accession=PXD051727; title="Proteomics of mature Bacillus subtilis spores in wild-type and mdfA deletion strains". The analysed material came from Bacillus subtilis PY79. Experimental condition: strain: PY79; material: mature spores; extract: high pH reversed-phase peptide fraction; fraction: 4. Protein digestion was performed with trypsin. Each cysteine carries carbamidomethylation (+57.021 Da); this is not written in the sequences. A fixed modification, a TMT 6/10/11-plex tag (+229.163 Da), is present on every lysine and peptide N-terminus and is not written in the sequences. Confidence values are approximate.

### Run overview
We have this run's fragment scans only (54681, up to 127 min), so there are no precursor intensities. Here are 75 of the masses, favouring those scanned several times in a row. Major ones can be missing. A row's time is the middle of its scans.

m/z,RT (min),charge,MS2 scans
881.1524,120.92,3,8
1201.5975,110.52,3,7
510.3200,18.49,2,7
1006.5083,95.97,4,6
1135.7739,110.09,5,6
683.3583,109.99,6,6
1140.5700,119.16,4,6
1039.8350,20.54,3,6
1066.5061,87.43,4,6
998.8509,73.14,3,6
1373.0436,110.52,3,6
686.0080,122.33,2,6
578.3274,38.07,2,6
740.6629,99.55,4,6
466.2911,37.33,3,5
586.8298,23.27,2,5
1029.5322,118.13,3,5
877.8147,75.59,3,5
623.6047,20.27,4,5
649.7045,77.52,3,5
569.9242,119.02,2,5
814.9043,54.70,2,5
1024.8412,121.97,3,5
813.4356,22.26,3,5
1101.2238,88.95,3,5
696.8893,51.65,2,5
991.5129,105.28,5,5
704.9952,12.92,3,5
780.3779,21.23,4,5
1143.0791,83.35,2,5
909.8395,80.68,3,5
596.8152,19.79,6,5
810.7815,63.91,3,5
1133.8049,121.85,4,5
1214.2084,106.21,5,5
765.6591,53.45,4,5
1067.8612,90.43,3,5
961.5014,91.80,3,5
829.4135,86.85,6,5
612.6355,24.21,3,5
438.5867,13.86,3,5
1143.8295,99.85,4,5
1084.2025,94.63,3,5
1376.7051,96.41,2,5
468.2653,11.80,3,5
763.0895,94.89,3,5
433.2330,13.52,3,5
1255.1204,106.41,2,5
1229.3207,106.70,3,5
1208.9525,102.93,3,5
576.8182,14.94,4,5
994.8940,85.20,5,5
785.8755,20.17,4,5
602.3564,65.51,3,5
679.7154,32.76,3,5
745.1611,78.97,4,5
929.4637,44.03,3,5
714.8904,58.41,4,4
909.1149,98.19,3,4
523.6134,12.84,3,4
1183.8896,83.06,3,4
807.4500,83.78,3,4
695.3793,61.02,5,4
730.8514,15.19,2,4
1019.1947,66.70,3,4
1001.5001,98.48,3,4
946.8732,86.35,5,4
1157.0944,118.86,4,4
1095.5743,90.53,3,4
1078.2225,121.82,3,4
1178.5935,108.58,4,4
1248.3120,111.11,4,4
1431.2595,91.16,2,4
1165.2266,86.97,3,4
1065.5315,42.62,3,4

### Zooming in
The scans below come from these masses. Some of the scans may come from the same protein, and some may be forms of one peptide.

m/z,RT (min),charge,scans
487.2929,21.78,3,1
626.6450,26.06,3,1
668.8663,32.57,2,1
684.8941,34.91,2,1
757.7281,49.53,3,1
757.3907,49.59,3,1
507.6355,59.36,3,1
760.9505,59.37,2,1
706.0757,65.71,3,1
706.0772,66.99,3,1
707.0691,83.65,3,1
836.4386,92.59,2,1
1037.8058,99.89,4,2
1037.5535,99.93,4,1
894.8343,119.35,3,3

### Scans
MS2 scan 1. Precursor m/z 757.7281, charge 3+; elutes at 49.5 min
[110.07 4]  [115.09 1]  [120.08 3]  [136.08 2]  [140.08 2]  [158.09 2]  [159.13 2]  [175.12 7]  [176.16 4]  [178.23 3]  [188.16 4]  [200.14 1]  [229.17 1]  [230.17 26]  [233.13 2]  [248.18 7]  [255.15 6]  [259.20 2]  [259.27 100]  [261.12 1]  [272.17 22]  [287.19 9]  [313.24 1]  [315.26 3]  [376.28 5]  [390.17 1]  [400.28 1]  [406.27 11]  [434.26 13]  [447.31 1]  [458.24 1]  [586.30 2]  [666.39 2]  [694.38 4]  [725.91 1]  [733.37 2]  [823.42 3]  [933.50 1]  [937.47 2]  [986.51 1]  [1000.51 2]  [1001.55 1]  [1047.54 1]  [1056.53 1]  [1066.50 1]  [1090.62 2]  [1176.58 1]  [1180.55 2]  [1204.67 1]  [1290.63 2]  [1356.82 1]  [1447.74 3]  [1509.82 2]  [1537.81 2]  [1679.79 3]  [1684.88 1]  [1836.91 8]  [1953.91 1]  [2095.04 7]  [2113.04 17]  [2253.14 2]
Fragment assignments: imm. F (120.08), imm. Y (136.08), y1-NH3 (158.09), y1 (175.12), whole tag (230.17), y2-NH3 (255.15), a1 (259.20), y2 (272.17), b1 (287.19), int PYE (390.17), a2 (406.27), b2 (434.26), y4 (458.24), y5 (586.30), a4 (666.39), b4 (694.38), y6 (733.37), b5 (823.42), b6 (937.47), b7 (1066.50), y7 (1090.62), b8 (1180.55), y8 (1204.67), y10 (1447.74), a9 (1509.82), b9 (1537.81), b10 (1684.88), y13 (1836.91)
Sequences that fit:
* GFPYENENKFQGEPR selected as M+1 (confident, 99%)
Source protein: Small, acid-soluble spore protein K (sspK, Q7WY75)

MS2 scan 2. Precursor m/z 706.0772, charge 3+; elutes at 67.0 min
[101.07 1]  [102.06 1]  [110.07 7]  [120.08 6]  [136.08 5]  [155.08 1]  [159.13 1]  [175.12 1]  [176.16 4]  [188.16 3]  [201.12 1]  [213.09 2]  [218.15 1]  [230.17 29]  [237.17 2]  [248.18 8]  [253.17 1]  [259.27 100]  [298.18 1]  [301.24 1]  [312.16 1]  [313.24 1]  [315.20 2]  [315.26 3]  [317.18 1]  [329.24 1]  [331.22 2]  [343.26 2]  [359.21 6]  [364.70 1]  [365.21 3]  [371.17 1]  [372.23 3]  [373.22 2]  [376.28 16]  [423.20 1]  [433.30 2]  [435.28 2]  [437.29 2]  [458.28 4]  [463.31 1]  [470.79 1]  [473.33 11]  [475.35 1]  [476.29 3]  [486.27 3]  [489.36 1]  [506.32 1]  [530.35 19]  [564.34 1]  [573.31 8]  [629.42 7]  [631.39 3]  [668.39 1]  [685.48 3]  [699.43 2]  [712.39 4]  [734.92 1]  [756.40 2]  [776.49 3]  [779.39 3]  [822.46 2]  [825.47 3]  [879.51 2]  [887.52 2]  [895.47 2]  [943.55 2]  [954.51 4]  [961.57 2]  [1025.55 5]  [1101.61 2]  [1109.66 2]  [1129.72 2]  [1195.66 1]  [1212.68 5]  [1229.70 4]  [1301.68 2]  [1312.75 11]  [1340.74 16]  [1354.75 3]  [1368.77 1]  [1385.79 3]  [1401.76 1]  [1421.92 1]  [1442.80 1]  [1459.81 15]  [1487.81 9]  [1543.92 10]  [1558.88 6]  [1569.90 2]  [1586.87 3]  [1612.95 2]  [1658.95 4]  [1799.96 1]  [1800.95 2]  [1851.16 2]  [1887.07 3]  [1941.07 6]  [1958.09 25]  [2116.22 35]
Fragment assignments: imm. Q (101.07), imm. E (102.06), imm. F (120.08), whole tag (230.17), y2++ (237.17), a1 (331.22), b1 (359.21), y1 (376.28), b2 (458.28), y2 (473.33), y3 (530.35), y4 (629.42), y5 (776.49), y6-NH3 (887.52), y7 (961.57), y12 (1543.92)
Sequences that fit:
* EVNRIEALGQFVGPK selected as M+1 (likely, 80%)

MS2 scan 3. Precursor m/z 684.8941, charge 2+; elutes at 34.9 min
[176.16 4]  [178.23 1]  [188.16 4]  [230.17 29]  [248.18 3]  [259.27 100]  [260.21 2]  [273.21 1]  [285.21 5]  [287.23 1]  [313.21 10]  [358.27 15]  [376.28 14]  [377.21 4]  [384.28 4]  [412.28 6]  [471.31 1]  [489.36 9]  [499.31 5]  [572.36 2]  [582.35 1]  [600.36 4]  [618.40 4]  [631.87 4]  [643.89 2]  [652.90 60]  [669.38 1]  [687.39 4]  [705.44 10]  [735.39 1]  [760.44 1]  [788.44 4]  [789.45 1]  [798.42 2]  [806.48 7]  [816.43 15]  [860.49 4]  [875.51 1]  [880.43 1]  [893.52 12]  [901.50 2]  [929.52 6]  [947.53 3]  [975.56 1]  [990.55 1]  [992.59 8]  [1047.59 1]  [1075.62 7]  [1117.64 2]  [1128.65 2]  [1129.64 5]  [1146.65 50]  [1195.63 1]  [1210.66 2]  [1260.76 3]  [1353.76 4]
Fragment assignments: whole tag (230.17), y1-H2O (358.27), y1 (376.28), b1 (377.21), b2-CH4SO (412.28), y2 (489.36), b3-CH4SO (499.31), b4-CH4SO (600.36), y3 (618.40), p-CH4SO++ (652.90), b5-CH4SO (687.39), y4 (705.44), y5-NH3 (789.45), y5 (806.48), b6-CH4SO (816.43), y6-H2O (875.51), b6 (880.43), y6 (893.52), b7-CH4SO (929.52), y7-NH3 (975.56), y7 (992.59)
Sequences that fit:
* M(ox)VSTSEIK (confident, 99%)
Source protein: Aspartokinase 2 (lysC, P08495)

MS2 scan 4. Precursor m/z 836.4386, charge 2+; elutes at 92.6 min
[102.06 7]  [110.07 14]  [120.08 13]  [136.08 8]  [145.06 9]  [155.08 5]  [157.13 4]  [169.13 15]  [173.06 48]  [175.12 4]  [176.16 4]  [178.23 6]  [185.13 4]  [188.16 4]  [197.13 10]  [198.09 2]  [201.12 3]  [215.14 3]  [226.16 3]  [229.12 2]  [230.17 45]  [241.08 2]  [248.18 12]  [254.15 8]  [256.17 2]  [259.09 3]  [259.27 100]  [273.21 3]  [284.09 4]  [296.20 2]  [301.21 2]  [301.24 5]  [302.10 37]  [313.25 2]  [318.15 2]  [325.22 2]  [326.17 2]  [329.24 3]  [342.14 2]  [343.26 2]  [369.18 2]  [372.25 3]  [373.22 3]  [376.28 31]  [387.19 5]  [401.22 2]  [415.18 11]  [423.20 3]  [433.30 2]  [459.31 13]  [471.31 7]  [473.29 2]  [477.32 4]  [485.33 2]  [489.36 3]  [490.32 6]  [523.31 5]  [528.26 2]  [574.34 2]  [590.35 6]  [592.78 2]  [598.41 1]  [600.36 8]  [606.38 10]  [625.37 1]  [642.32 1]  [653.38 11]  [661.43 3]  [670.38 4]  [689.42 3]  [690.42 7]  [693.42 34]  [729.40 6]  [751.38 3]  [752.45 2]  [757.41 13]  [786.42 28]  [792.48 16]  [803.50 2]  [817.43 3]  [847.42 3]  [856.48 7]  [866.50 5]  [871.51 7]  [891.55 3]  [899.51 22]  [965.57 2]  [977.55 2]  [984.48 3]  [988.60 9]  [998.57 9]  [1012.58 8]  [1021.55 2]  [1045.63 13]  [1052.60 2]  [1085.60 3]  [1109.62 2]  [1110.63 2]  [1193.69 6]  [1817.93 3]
Fragment assignments: none
Sequences that fit: unassigned

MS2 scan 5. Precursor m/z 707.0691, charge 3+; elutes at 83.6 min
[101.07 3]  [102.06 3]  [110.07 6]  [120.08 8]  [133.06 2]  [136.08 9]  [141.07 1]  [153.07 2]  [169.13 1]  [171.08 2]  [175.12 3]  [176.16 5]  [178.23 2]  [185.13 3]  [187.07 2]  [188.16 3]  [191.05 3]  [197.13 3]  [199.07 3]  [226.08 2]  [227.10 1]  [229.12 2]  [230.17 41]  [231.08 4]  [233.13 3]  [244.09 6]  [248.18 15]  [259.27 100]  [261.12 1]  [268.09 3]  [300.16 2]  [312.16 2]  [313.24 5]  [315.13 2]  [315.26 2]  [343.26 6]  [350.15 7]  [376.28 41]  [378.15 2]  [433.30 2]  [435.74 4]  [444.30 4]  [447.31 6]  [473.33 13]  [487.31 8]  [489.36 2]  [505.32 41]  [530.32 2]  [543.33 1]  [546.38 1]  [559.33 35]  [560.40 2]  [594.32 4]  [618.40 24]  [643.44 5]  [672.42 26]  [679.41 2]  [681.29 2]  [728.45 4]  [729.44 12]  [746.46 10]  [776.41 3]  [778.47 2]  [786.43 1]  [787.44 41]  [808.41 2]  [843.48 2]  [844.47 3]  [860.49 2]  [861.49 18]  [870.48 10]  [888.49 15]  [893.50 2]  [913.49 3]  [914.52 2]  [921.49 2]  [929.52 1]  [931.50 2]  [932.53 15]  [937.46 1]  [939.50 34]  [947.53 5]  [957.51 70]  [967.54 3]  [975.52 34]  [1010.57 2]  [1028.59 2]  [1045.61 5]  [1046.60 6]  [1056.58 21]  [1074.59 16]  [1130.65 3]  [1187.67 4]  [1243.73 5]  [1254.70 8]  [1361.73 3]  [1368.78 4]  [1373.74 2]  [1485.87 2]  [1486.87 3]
Fragment assignments: imm. Q (101.07), imm. E (102.06), int LA (185.13), int AD (187.07), int DI (229.12), whole tag (230.17), int DQ (244.09), int LAD (300.16), int ADQ (315.13), a1 (315.26), b1 (343.26), y1 (376.28), b2 (444.30), y2-H2O (487.31), y2 (505.32), b3 (559.33), y3 (618.40), b4 (672.42), y4-H2O (728.45), y4-NH3 (729.44), y4 (746.46), b5 (787.44), y5-H2O (843.48), y5-NH3 (844.47), a6 (860.49), y5 (861.49), b6-H2O (870.48), b6 (888.49), y6-H2O (914.52), y6 (932.53), a7 (947.53), b7-H2O (957.51), b7 (975.52), y7-NH3 (1028.59), y7 (1045.61), a8 (1046.60), b8-H2O (1056.58), b8 (1074.59), b9 (1187.67), b11 (1373.74)
Sequences that fit:
* ITDIDTSVLADQLEK (confident, 99%)
Source protein: Aspartokinase 2 (lysC, P08495)

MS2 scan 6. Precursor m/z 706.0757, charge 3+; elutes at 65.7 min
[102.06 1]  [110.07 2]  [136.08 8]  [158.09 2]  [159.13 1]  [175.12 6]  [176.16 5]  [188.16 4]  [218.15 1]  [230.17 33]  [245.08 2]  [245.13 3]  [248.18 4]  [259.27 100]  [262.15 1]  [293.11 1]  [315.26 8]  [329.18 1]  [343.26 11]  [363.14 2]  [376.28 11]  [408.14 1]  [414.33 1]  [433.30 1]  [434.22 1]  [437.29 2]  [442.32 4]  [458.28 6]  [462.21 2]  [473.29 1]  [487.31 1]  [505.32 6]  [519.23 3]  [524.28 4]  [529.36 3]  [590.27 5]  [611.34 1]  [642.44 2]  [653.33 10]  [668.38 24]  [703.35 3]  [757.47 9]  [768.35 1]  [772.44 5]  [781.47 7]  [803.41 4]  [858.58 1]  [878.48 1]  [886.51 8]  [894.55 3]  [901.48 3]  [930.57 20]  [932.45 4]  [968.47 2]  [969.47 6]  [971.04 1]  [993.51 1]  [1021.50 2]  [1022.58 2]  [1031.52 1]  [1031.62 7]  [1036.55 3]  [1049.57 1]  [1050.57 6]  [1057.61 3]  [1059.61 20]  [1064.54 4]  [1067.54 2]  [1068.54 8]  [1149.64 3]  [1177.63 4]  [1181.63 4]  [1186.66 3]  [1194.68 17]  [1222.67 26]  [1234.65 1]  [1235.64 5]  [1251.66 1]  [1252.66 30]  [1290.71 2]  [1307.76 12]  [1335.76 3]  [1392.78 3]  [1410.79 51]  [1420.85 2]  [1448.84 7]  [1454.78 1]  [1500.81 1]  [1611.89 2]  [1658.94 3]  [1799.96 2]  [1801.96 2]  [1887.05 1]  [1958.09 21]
Fragment assignments: imm. E (102.06), imm. Y (136.08), whole tag (230.17), a1 (315.26), b1 (343.26), y1 (376.28), int DEY (408.14), b2 (458.28), y2-H2O (487.31), y2 (505.32), y3 (668.38), y4 (781.47), y10-H2O++ (878.48), y5 (894.55), b4 (930.57), a5 (1031.62), y6 (1057.61), b5 (1059.61), y7 (1186.66), a6 (1194.68), b6 (1222.67), a7 (1307.76), b7 (1335.76), a8 (1420.85), b8 (1448.84), b9 (1611.89), y9 (1658.94)
Sequences that fit:
* LDKDEYLIYEK (confident, 99%)
Source protein: HTH-type transcriptional regulator MntR (mntR, P54512)
Apparently also in the isolation window: LVSLDEYVSR [z=2] - y1 (175.12), y2 (262.15), b2 (442.32), y4 (524.28), b3 (529.36), b4 (642.44), y5 (653.33), b5 (757.47), y6 (768.35), b6 (886.51), y8 (968.47), b7 (1049.57), y9 (1067.54)

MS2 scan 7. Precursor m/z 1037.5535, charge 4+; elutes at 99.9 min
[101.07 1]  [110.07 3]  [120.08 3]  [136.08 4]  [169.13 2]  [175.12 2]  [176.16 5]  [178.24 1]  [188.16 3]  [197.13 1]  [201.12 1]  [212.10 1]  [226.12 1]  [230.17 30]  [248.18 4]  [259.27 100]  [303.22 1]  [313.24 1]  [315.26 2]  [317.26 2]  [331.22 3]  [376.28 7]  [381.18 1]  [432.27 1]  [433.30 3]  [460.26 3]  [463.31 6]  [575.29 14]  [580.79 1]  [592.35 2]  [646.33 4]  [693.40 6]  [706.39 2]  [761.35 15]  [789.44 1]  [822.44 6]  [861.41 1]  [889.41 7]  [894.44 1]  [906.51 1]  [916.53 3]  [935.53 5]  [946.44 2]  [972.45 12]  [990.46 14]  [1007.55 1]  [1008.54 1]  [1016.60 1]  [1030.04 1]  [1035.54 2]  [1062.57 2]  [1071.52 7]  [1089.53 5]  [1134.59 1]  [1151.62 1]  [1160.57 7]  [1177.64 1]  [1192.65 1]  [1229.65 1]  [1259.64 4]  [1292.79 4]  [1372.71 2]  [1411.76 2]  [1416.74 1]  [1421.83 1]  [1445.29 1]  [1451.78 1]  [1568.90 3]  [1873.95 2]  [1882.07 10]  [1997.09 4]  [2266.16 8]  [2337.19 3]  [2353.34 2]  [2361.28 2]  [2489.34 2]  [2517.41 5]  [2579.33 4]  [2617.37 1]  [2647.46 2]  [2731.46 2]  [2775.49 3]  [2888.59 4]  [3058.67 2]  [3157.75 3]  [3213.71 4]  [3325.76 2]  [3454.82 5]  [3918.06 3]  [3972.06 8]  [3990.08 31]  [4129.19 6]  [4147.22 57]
Fragment assignments: imm. Q (101.07), imm. F (120.08), imm. Y (136.08), whole tag (230.17), a1 (303.22), b1 (331.22), y1 (376.28), a2 (432.27), b2 (460.26), y2 (463.31), b3 (575.29), y3 (592.35), b4 (646.33), y4 (693.40), b5 (761.35), y5 (822.44), a6 (861.41), b6 (889.41), y6 (935.53), b7-H2O (972.45), b7 (990.46), b8-H2O (1071.52), b8 (1089.53), b9 (1160.57), b10 (1259.64), y7 (1292.79), b11 (1372.71), y8 (1421.83), y9 (1568.90), y12 (1882.07), y13 (1997.09), b16 (2266.16), b17 (2337.19), y15 (2517.41), b19 (2579.33), y17 (2775.49), y18 (2888.59), y20 (3058.67), y21 (3157.75), b23 (3325.76), b24 (3454.82), p (4147.22)
Sequences that fit:
* TEDADQTVAVLEEYKDALEFEKIETESK (confident, 99%)
Source protein: Aspartokinase 2 (lysC, P08495)

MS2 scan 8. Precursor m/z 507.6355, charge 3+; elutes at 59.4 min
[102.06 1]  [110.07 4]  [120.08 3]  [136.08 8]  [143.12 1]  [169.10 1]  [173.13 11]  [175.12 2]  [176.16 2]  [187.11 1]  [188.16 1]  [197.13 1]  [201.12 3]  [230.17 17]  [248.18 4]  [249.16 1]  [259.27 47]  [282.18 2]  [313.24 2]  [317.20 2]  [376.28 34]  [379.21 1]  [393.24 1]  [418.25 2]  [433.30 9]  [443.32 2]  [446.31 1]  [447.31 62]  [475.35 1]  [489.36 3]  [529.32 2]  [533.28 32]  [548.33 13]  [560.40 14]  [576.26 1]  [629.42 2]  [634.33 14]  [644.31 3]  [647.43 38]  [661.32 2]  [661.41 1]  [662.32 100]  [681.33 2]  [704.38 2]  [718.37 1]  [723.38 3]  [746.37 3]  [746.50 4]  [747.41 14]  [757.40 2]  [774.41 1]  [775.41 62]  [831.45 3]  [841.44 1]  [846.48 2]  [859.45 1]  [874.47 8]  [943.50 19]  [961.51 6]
Fragment assignments: imm. E (102.06), int VS-H2O (169.10), int SL-CO (173.13), int VS (187.11), int SL (201.12), whole tag (230.17), b1 (317.20), y1 (376.28), b2 (418.25), y2 (447.31), b3 (533.28), y3 (560.40), y4-H2O (629.42), a4 (634.33), b4-H2O (644.31), y4 (647.43), b4 (662.32), y5 (746.50), a5 (747.41), b5-H2O (757.40), b5 (775.41), a6 (846.48), b6 (874.47), b7-H2O (943.50), b7 (961.51)
Sequences that fit:
* STDELVSLAK (confident, 99%)
Source protein: Aspartokinase 2 (lysC, P08495)

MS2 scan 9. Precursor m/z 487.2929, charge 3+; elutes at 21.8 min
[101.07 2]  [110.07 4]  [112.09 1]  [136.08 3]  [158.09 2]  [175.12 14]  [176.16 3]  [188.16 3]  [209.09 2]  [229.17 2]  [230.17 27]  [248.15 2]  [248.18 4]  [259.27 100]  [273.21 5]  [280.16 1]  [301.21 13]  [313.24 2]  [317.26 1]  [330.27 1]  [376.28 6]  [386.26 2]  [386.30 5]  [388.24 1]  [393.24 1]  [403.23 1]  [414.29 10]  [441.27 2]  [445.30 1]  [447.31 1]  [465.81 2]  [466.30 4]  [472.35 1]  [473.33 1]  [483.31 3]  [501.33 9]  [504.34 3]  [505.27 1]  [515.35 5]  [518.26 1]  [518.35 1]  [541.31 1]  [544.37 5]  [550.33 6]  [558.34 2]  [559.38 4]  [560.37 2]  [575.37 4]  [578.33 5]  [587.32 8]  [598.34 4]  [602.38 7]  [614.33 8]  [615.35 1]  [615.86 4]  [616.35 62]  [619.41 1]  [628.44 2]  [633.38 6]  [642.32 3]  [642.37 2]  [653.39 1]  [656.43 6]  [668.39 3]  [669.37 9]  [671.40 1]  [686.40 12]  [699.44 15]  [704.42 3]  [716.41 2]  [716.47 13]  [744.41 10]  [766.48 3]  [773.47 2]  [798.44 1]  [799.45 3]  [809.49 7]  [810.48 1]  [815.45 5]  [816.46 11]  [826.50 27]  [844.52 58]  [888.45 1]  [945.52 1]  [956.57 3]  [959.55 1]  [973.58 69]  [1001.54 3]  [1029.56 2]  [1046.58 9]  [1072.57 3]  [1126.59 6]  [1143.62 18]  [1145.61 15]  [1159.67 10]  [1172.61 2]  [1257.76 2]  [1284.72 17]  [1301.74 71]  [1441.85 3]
Fragment assignments: imm. Q (101.07), imm. R-NH3 (112.09), y1-NH3 (158.09), y1 (175.12), whole tag (230.17), a1 (273.21), b1 (301.21), a2 (386.30), b2 (414.29), a3 (473.33), b3-H2O (483.31), b3 (501.33), y2-NH3 (515.35), b4-H2O (598.34), y3-NH3 (602.38), b4 (616.35), y3 (619.41), y4-NH3 (699.44), a5 (716.41), y4 (716.47), b5 (744.41), y5 (844.52), y6 (959.55), y7-NH3 (1029.56), y7 (1046.58), y8 (1159.67)
Sequences that fit:
* AISDQPSKR (confident, 99%)
Source protein: Aspartokinase 2 (lysC, P08495)

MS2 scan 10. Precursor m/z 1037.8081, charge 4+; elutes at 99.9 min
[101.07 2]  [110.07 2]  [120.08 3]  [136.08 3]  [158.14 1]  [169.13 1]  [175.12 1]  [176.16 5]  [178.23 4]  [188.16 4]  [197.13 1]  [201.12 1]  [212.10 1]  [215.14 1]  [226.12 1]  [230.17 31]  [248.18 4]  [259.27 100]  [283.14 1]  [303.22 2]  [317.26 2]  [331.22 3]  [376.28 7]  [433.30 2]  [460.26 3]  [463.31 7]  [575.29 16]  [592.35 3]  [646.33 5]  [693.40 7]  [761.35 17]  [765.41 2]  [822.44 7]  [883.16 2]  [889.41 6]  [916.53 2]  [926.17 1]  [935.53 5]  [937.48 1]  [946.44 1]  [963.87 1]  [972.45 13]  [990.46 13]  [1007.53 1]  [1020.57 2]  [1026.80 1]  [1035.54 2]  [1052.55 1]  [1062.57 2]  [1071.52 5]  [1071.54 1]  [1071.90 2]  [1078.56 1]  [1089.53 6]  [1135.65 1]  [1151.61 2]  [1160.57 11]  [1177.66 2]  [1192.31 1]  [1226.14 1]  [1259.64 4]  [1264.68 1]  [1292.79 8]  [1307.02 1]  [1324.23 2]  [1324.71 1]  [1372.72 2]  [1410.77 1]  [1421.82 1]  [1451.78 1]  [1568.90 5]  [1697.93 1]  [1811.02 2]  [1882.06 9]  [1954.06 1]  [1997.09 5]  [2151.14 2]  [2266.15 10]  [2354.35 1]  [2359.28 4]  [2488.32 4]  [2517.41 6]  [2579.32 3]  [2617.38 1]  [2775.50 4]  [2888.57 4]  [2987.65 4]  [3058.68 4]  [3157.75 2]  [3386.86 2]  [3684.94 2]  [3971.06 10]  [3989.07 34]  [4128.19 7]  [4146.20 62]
Fragment assignments: imm. Q (101.07), imm. F (120.08), imm. Y (136.08), int TV (201.12), whole tag (230.17), a1 (303.22), b1 (331.22), y1 (376.28), b2 (460.26), y2 (463.31), b3 (575.29), y3 (592.35), b4 (646.33), y4 (693.40), b5 (761.35), y5 (822.44), b6 (889.41), y6 (935.53), b7-H2O (972.45), b7 (990.46), b8-H2O (1071.52), b8 (1089.53), b9 (1160.57), b10 (1259.64), y7 (1292.79), b11 (1372.72), y8 (1421.82), y9 (1568.90), y10 (1697.93), y11 (1811.02), y12 (1882.06), y13 (1997.09), b15 (2151.14), b16 (2266.15), y14 (2354.35), y15 (2517.41), b19 (2579.32), y17 (2775.50), y18 (2888.57), y19 (2987.65), y20 (3058.68), y21 (3157.75), y23 (3386.86)
Sequences that fit:
* TEDADQTVAVLEEYKDALEFEKIETESK selected as M+1 (confident, 99%)
Source protein: Aspartokinase 2 (lysC, P08495)

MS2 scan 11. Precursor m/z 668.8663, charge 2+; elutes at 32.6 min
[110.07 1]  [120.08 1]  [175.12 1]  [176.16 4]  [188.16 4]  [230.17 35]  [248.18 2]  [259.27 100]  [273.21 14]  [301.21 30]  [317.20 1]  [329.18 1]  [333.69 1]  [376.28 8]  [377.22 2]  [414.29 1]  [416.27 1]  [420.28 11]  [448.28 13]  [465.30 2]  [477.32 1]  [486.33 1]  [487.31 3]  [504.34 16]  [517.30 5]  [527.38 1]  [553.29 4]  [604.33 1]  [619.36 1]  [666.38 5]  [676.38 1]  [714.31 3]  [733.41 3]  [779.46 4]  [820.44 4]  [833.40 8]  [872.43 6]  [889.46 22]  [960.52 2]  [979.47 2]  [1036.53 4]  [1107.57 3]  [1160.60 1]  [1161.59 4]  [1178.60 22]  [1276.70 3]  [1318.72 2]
Fragment assignments: y1 (175.12), whole tag (230.17), a1 (273.21), b1 (301.21), y3 (377.22), b2 (414.29), b3 (527.38), b8 (960.52), y10 (1036.53)
Sequences that fit:
* ALLSSSGDTTR (confident, 99%)
Source protein: Uncharacterized protein YbfG (ybfG, O31447)

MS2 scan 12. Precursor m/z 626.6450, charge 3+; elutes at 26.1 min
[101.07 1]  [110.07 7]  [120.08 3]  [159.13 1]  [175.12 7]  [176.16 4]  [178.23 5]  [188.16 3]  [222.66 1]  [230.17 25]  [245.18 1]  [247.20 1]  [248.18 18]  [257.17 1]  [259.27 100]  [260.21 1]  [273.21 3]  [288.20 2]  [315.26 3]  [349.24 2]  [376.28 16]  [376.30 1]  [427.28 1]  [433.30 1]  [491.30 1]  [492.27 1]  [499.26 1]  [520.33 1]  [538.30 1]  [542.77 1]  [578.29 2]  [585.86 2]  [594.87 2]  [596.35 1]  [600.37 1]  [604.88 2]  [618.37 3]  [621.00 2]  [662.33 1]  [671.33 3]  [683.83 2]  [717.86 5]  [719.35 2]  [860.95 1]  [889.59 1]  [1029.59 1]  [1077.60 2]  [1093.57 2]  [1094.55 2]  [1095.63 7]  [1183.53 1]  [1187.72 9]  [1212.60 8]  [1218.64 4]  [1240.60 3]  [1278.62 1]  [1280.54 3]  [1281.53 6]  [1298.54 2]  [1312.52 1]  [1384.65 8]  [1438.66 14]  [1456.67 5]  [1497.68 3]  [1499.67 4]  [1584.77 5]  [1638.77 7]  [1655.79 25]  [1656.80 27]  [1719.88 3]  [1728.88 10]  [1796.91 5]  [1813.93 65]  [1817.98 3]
Fragment assignments: none
Sequences that fit: no peptide assigned

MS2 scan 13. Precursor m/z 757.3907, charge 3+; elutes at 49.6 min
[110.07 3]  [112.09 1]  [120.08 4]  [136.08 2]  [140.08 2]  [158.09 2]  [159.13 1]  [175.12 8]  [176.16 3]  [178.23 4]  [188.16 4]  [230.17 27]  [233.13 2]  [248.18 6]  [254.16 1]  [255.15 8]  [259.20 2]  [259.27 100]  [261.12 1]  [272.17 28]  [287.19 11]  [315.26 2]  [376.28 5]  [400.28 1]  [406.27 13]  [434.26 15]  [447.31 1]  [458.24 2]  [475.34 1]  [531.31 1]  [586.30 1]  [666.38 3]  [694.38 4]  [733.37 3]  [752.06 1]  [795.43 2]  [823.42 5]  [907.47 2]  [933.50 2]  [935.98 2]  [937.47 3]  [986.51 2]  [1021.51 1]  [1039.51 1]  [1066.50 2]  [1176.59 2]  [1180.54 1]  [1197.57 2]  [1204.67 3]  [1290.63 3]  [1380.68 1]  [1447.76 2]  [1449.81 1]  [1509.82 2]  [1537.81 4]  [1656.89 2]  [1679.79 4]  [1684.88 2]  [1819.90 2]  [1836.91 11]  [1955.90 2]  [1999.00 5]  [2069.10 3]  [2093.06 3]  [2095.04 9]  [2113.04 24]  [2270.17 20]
Fragment assignments: imm. R-NH3 (112.09), imm. F (120.08), imm. Y (136.08), y1-NH3 (158.09), y1 (175.12), whole tag (230.17), y2-H2O (254.16), y2-NH3 (255.15), a1 (259.20), y2 (272.17), b1 (287.19), a2 (406.27), b2 (434.26), y4 (458.24), b3 (531.31), y5 (586.30), a4 (666.38), b4 (694.38), y6 (733.37), a5 (795.43), b5 (823.42), b6 (937.47), b7 (1066.50), b8 (1180.54), y8 (1204.67), y10 (1447.76), a9 (1509.82), b9 (1537.81), a10 (1656.89), b10 (1684.88), y13-NH3 (1819.90), y13 (1836.91), b13 (1999.00), p (2270.17)
Sequences that fit:
* GFPYENENKFQGEPR (confident, 99%)
Source protein: Small, acid-soluble spore protein K (sspK, Q7WY75)

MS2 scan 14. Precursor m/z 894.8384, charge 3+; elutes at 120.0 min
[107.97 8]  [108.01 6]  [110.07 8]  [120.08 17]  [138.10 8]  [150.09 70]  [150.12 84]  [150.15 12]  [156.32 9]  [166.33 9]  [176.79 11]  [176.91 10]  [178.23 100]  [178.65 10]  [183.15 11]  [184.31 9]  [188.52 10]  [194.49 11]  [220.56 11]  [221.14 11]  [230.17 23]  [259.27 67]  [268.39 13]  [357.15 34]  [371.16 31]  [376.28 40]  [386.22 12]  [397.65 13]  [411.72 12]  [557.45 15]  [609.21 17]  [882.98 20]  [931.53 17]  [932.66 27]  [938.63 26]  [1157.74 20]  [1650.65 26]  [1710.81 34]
Fragment assignments: none
Sequences that fit: not identified

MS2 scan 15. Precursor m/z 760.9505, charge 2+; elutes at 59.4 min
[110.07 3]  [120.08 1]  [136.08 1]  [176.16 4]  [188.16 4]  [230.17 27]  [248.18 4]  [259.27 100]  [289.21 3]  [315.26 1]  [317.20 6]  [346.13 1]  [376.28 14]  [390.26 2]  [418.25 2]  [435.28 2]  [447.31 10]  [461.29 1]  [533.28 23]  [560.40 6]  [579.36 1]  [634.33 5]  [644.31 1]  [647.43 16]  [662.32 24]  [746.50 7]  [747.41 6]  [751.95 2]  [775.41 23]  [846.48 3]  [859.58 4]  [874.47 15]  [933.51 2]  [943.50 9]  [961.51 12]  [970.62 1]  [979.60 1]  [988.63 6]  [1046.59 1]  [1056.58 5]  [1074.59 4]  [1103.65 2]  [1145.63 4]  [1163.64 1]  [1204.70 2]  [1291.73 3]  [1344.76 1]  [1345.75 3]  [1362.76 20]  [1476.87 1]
The same neutral mass as scan 8, in a different charge state and at about the same time. Shared peaks include scan 8's b5, b6, b7, y1, y2, y3, y4 and y5.
Fragment assignments: whole tag (230.17), a1 (289.21), b1 (317.20), int TDE (346.13), y1 (376.28), a2 (390.26), b2 (418.25), y2 (447.31), b3 (533.28), y3 (560.40), a4 (634.33), b4-H2O (644.31), y4 (647.43), b4 (662.32), y5 (746.50), a5 (747.41), p-H2O++ (751.95), b5 (775.41), a6 (846.48), y6 (859.58), b6 (874.47), a7 (933.51), b7-H2O (943.50), b7 (961.51), y7-H2O (970.62), y7 (988.63), a8 (1046.59), b8-H2O (1056.58), b8 (1074.59), y8 (1103.65), b9 (1145.63), y9 (1204.70)
Sequences that fit:
* STDELVSLAK (confident, 99%)
Source protein: Aspartokinase 2 (lysC, P08495)

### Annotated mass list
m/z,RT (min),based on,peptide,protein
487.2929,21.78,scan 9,AISDQPSKR,lysC
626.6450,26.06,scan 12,unlabelled,-
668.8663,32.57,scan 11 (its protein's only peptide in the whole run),ALLSSSGDTTR,ybfG (rests on one peptide)
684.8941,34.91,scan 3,M(ox)VSTSEIK,lysC
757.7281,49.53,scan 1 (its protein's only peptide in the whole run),GFPYENENKFQGEPR selected as M+1,sspK (rests on one peptide)
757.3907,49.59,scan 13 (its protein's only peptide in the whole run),GFPYENENKFQGEPR,sspK (rests on one peptide)
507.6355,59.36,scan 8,STDELVSLAK,lysC
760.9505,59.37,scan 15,STDELVSLAK,lysC
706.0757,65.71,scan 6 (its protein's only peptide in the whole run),LDKDEYLIYEK,mntR (rests on one peptide)
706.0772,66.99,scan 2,EVNRIEALGQFVGPK selected as M+1 (uncertain),-
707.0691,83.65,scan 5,ITDIDTSVLADQLEK,lysC
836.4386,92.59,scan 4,unlabelled,-
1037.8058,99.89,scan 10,TEDADQTVAVLEEYKDALEFEKIETESK selected as M+1,lysC
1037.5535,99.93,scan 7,TEDADQTVAVLEEYKDALEFEKIETESK,lysC
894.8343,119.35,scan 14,unlabelled,-

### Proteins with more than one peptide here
- Scans 3, 5, 7, 8, 9, 10 and 15: 5 peptides of Aspartokinase 2 (lysC, P08495). These scans cover residues 46-64, 113-127, 310-337 and 371-378 of its 408 residues.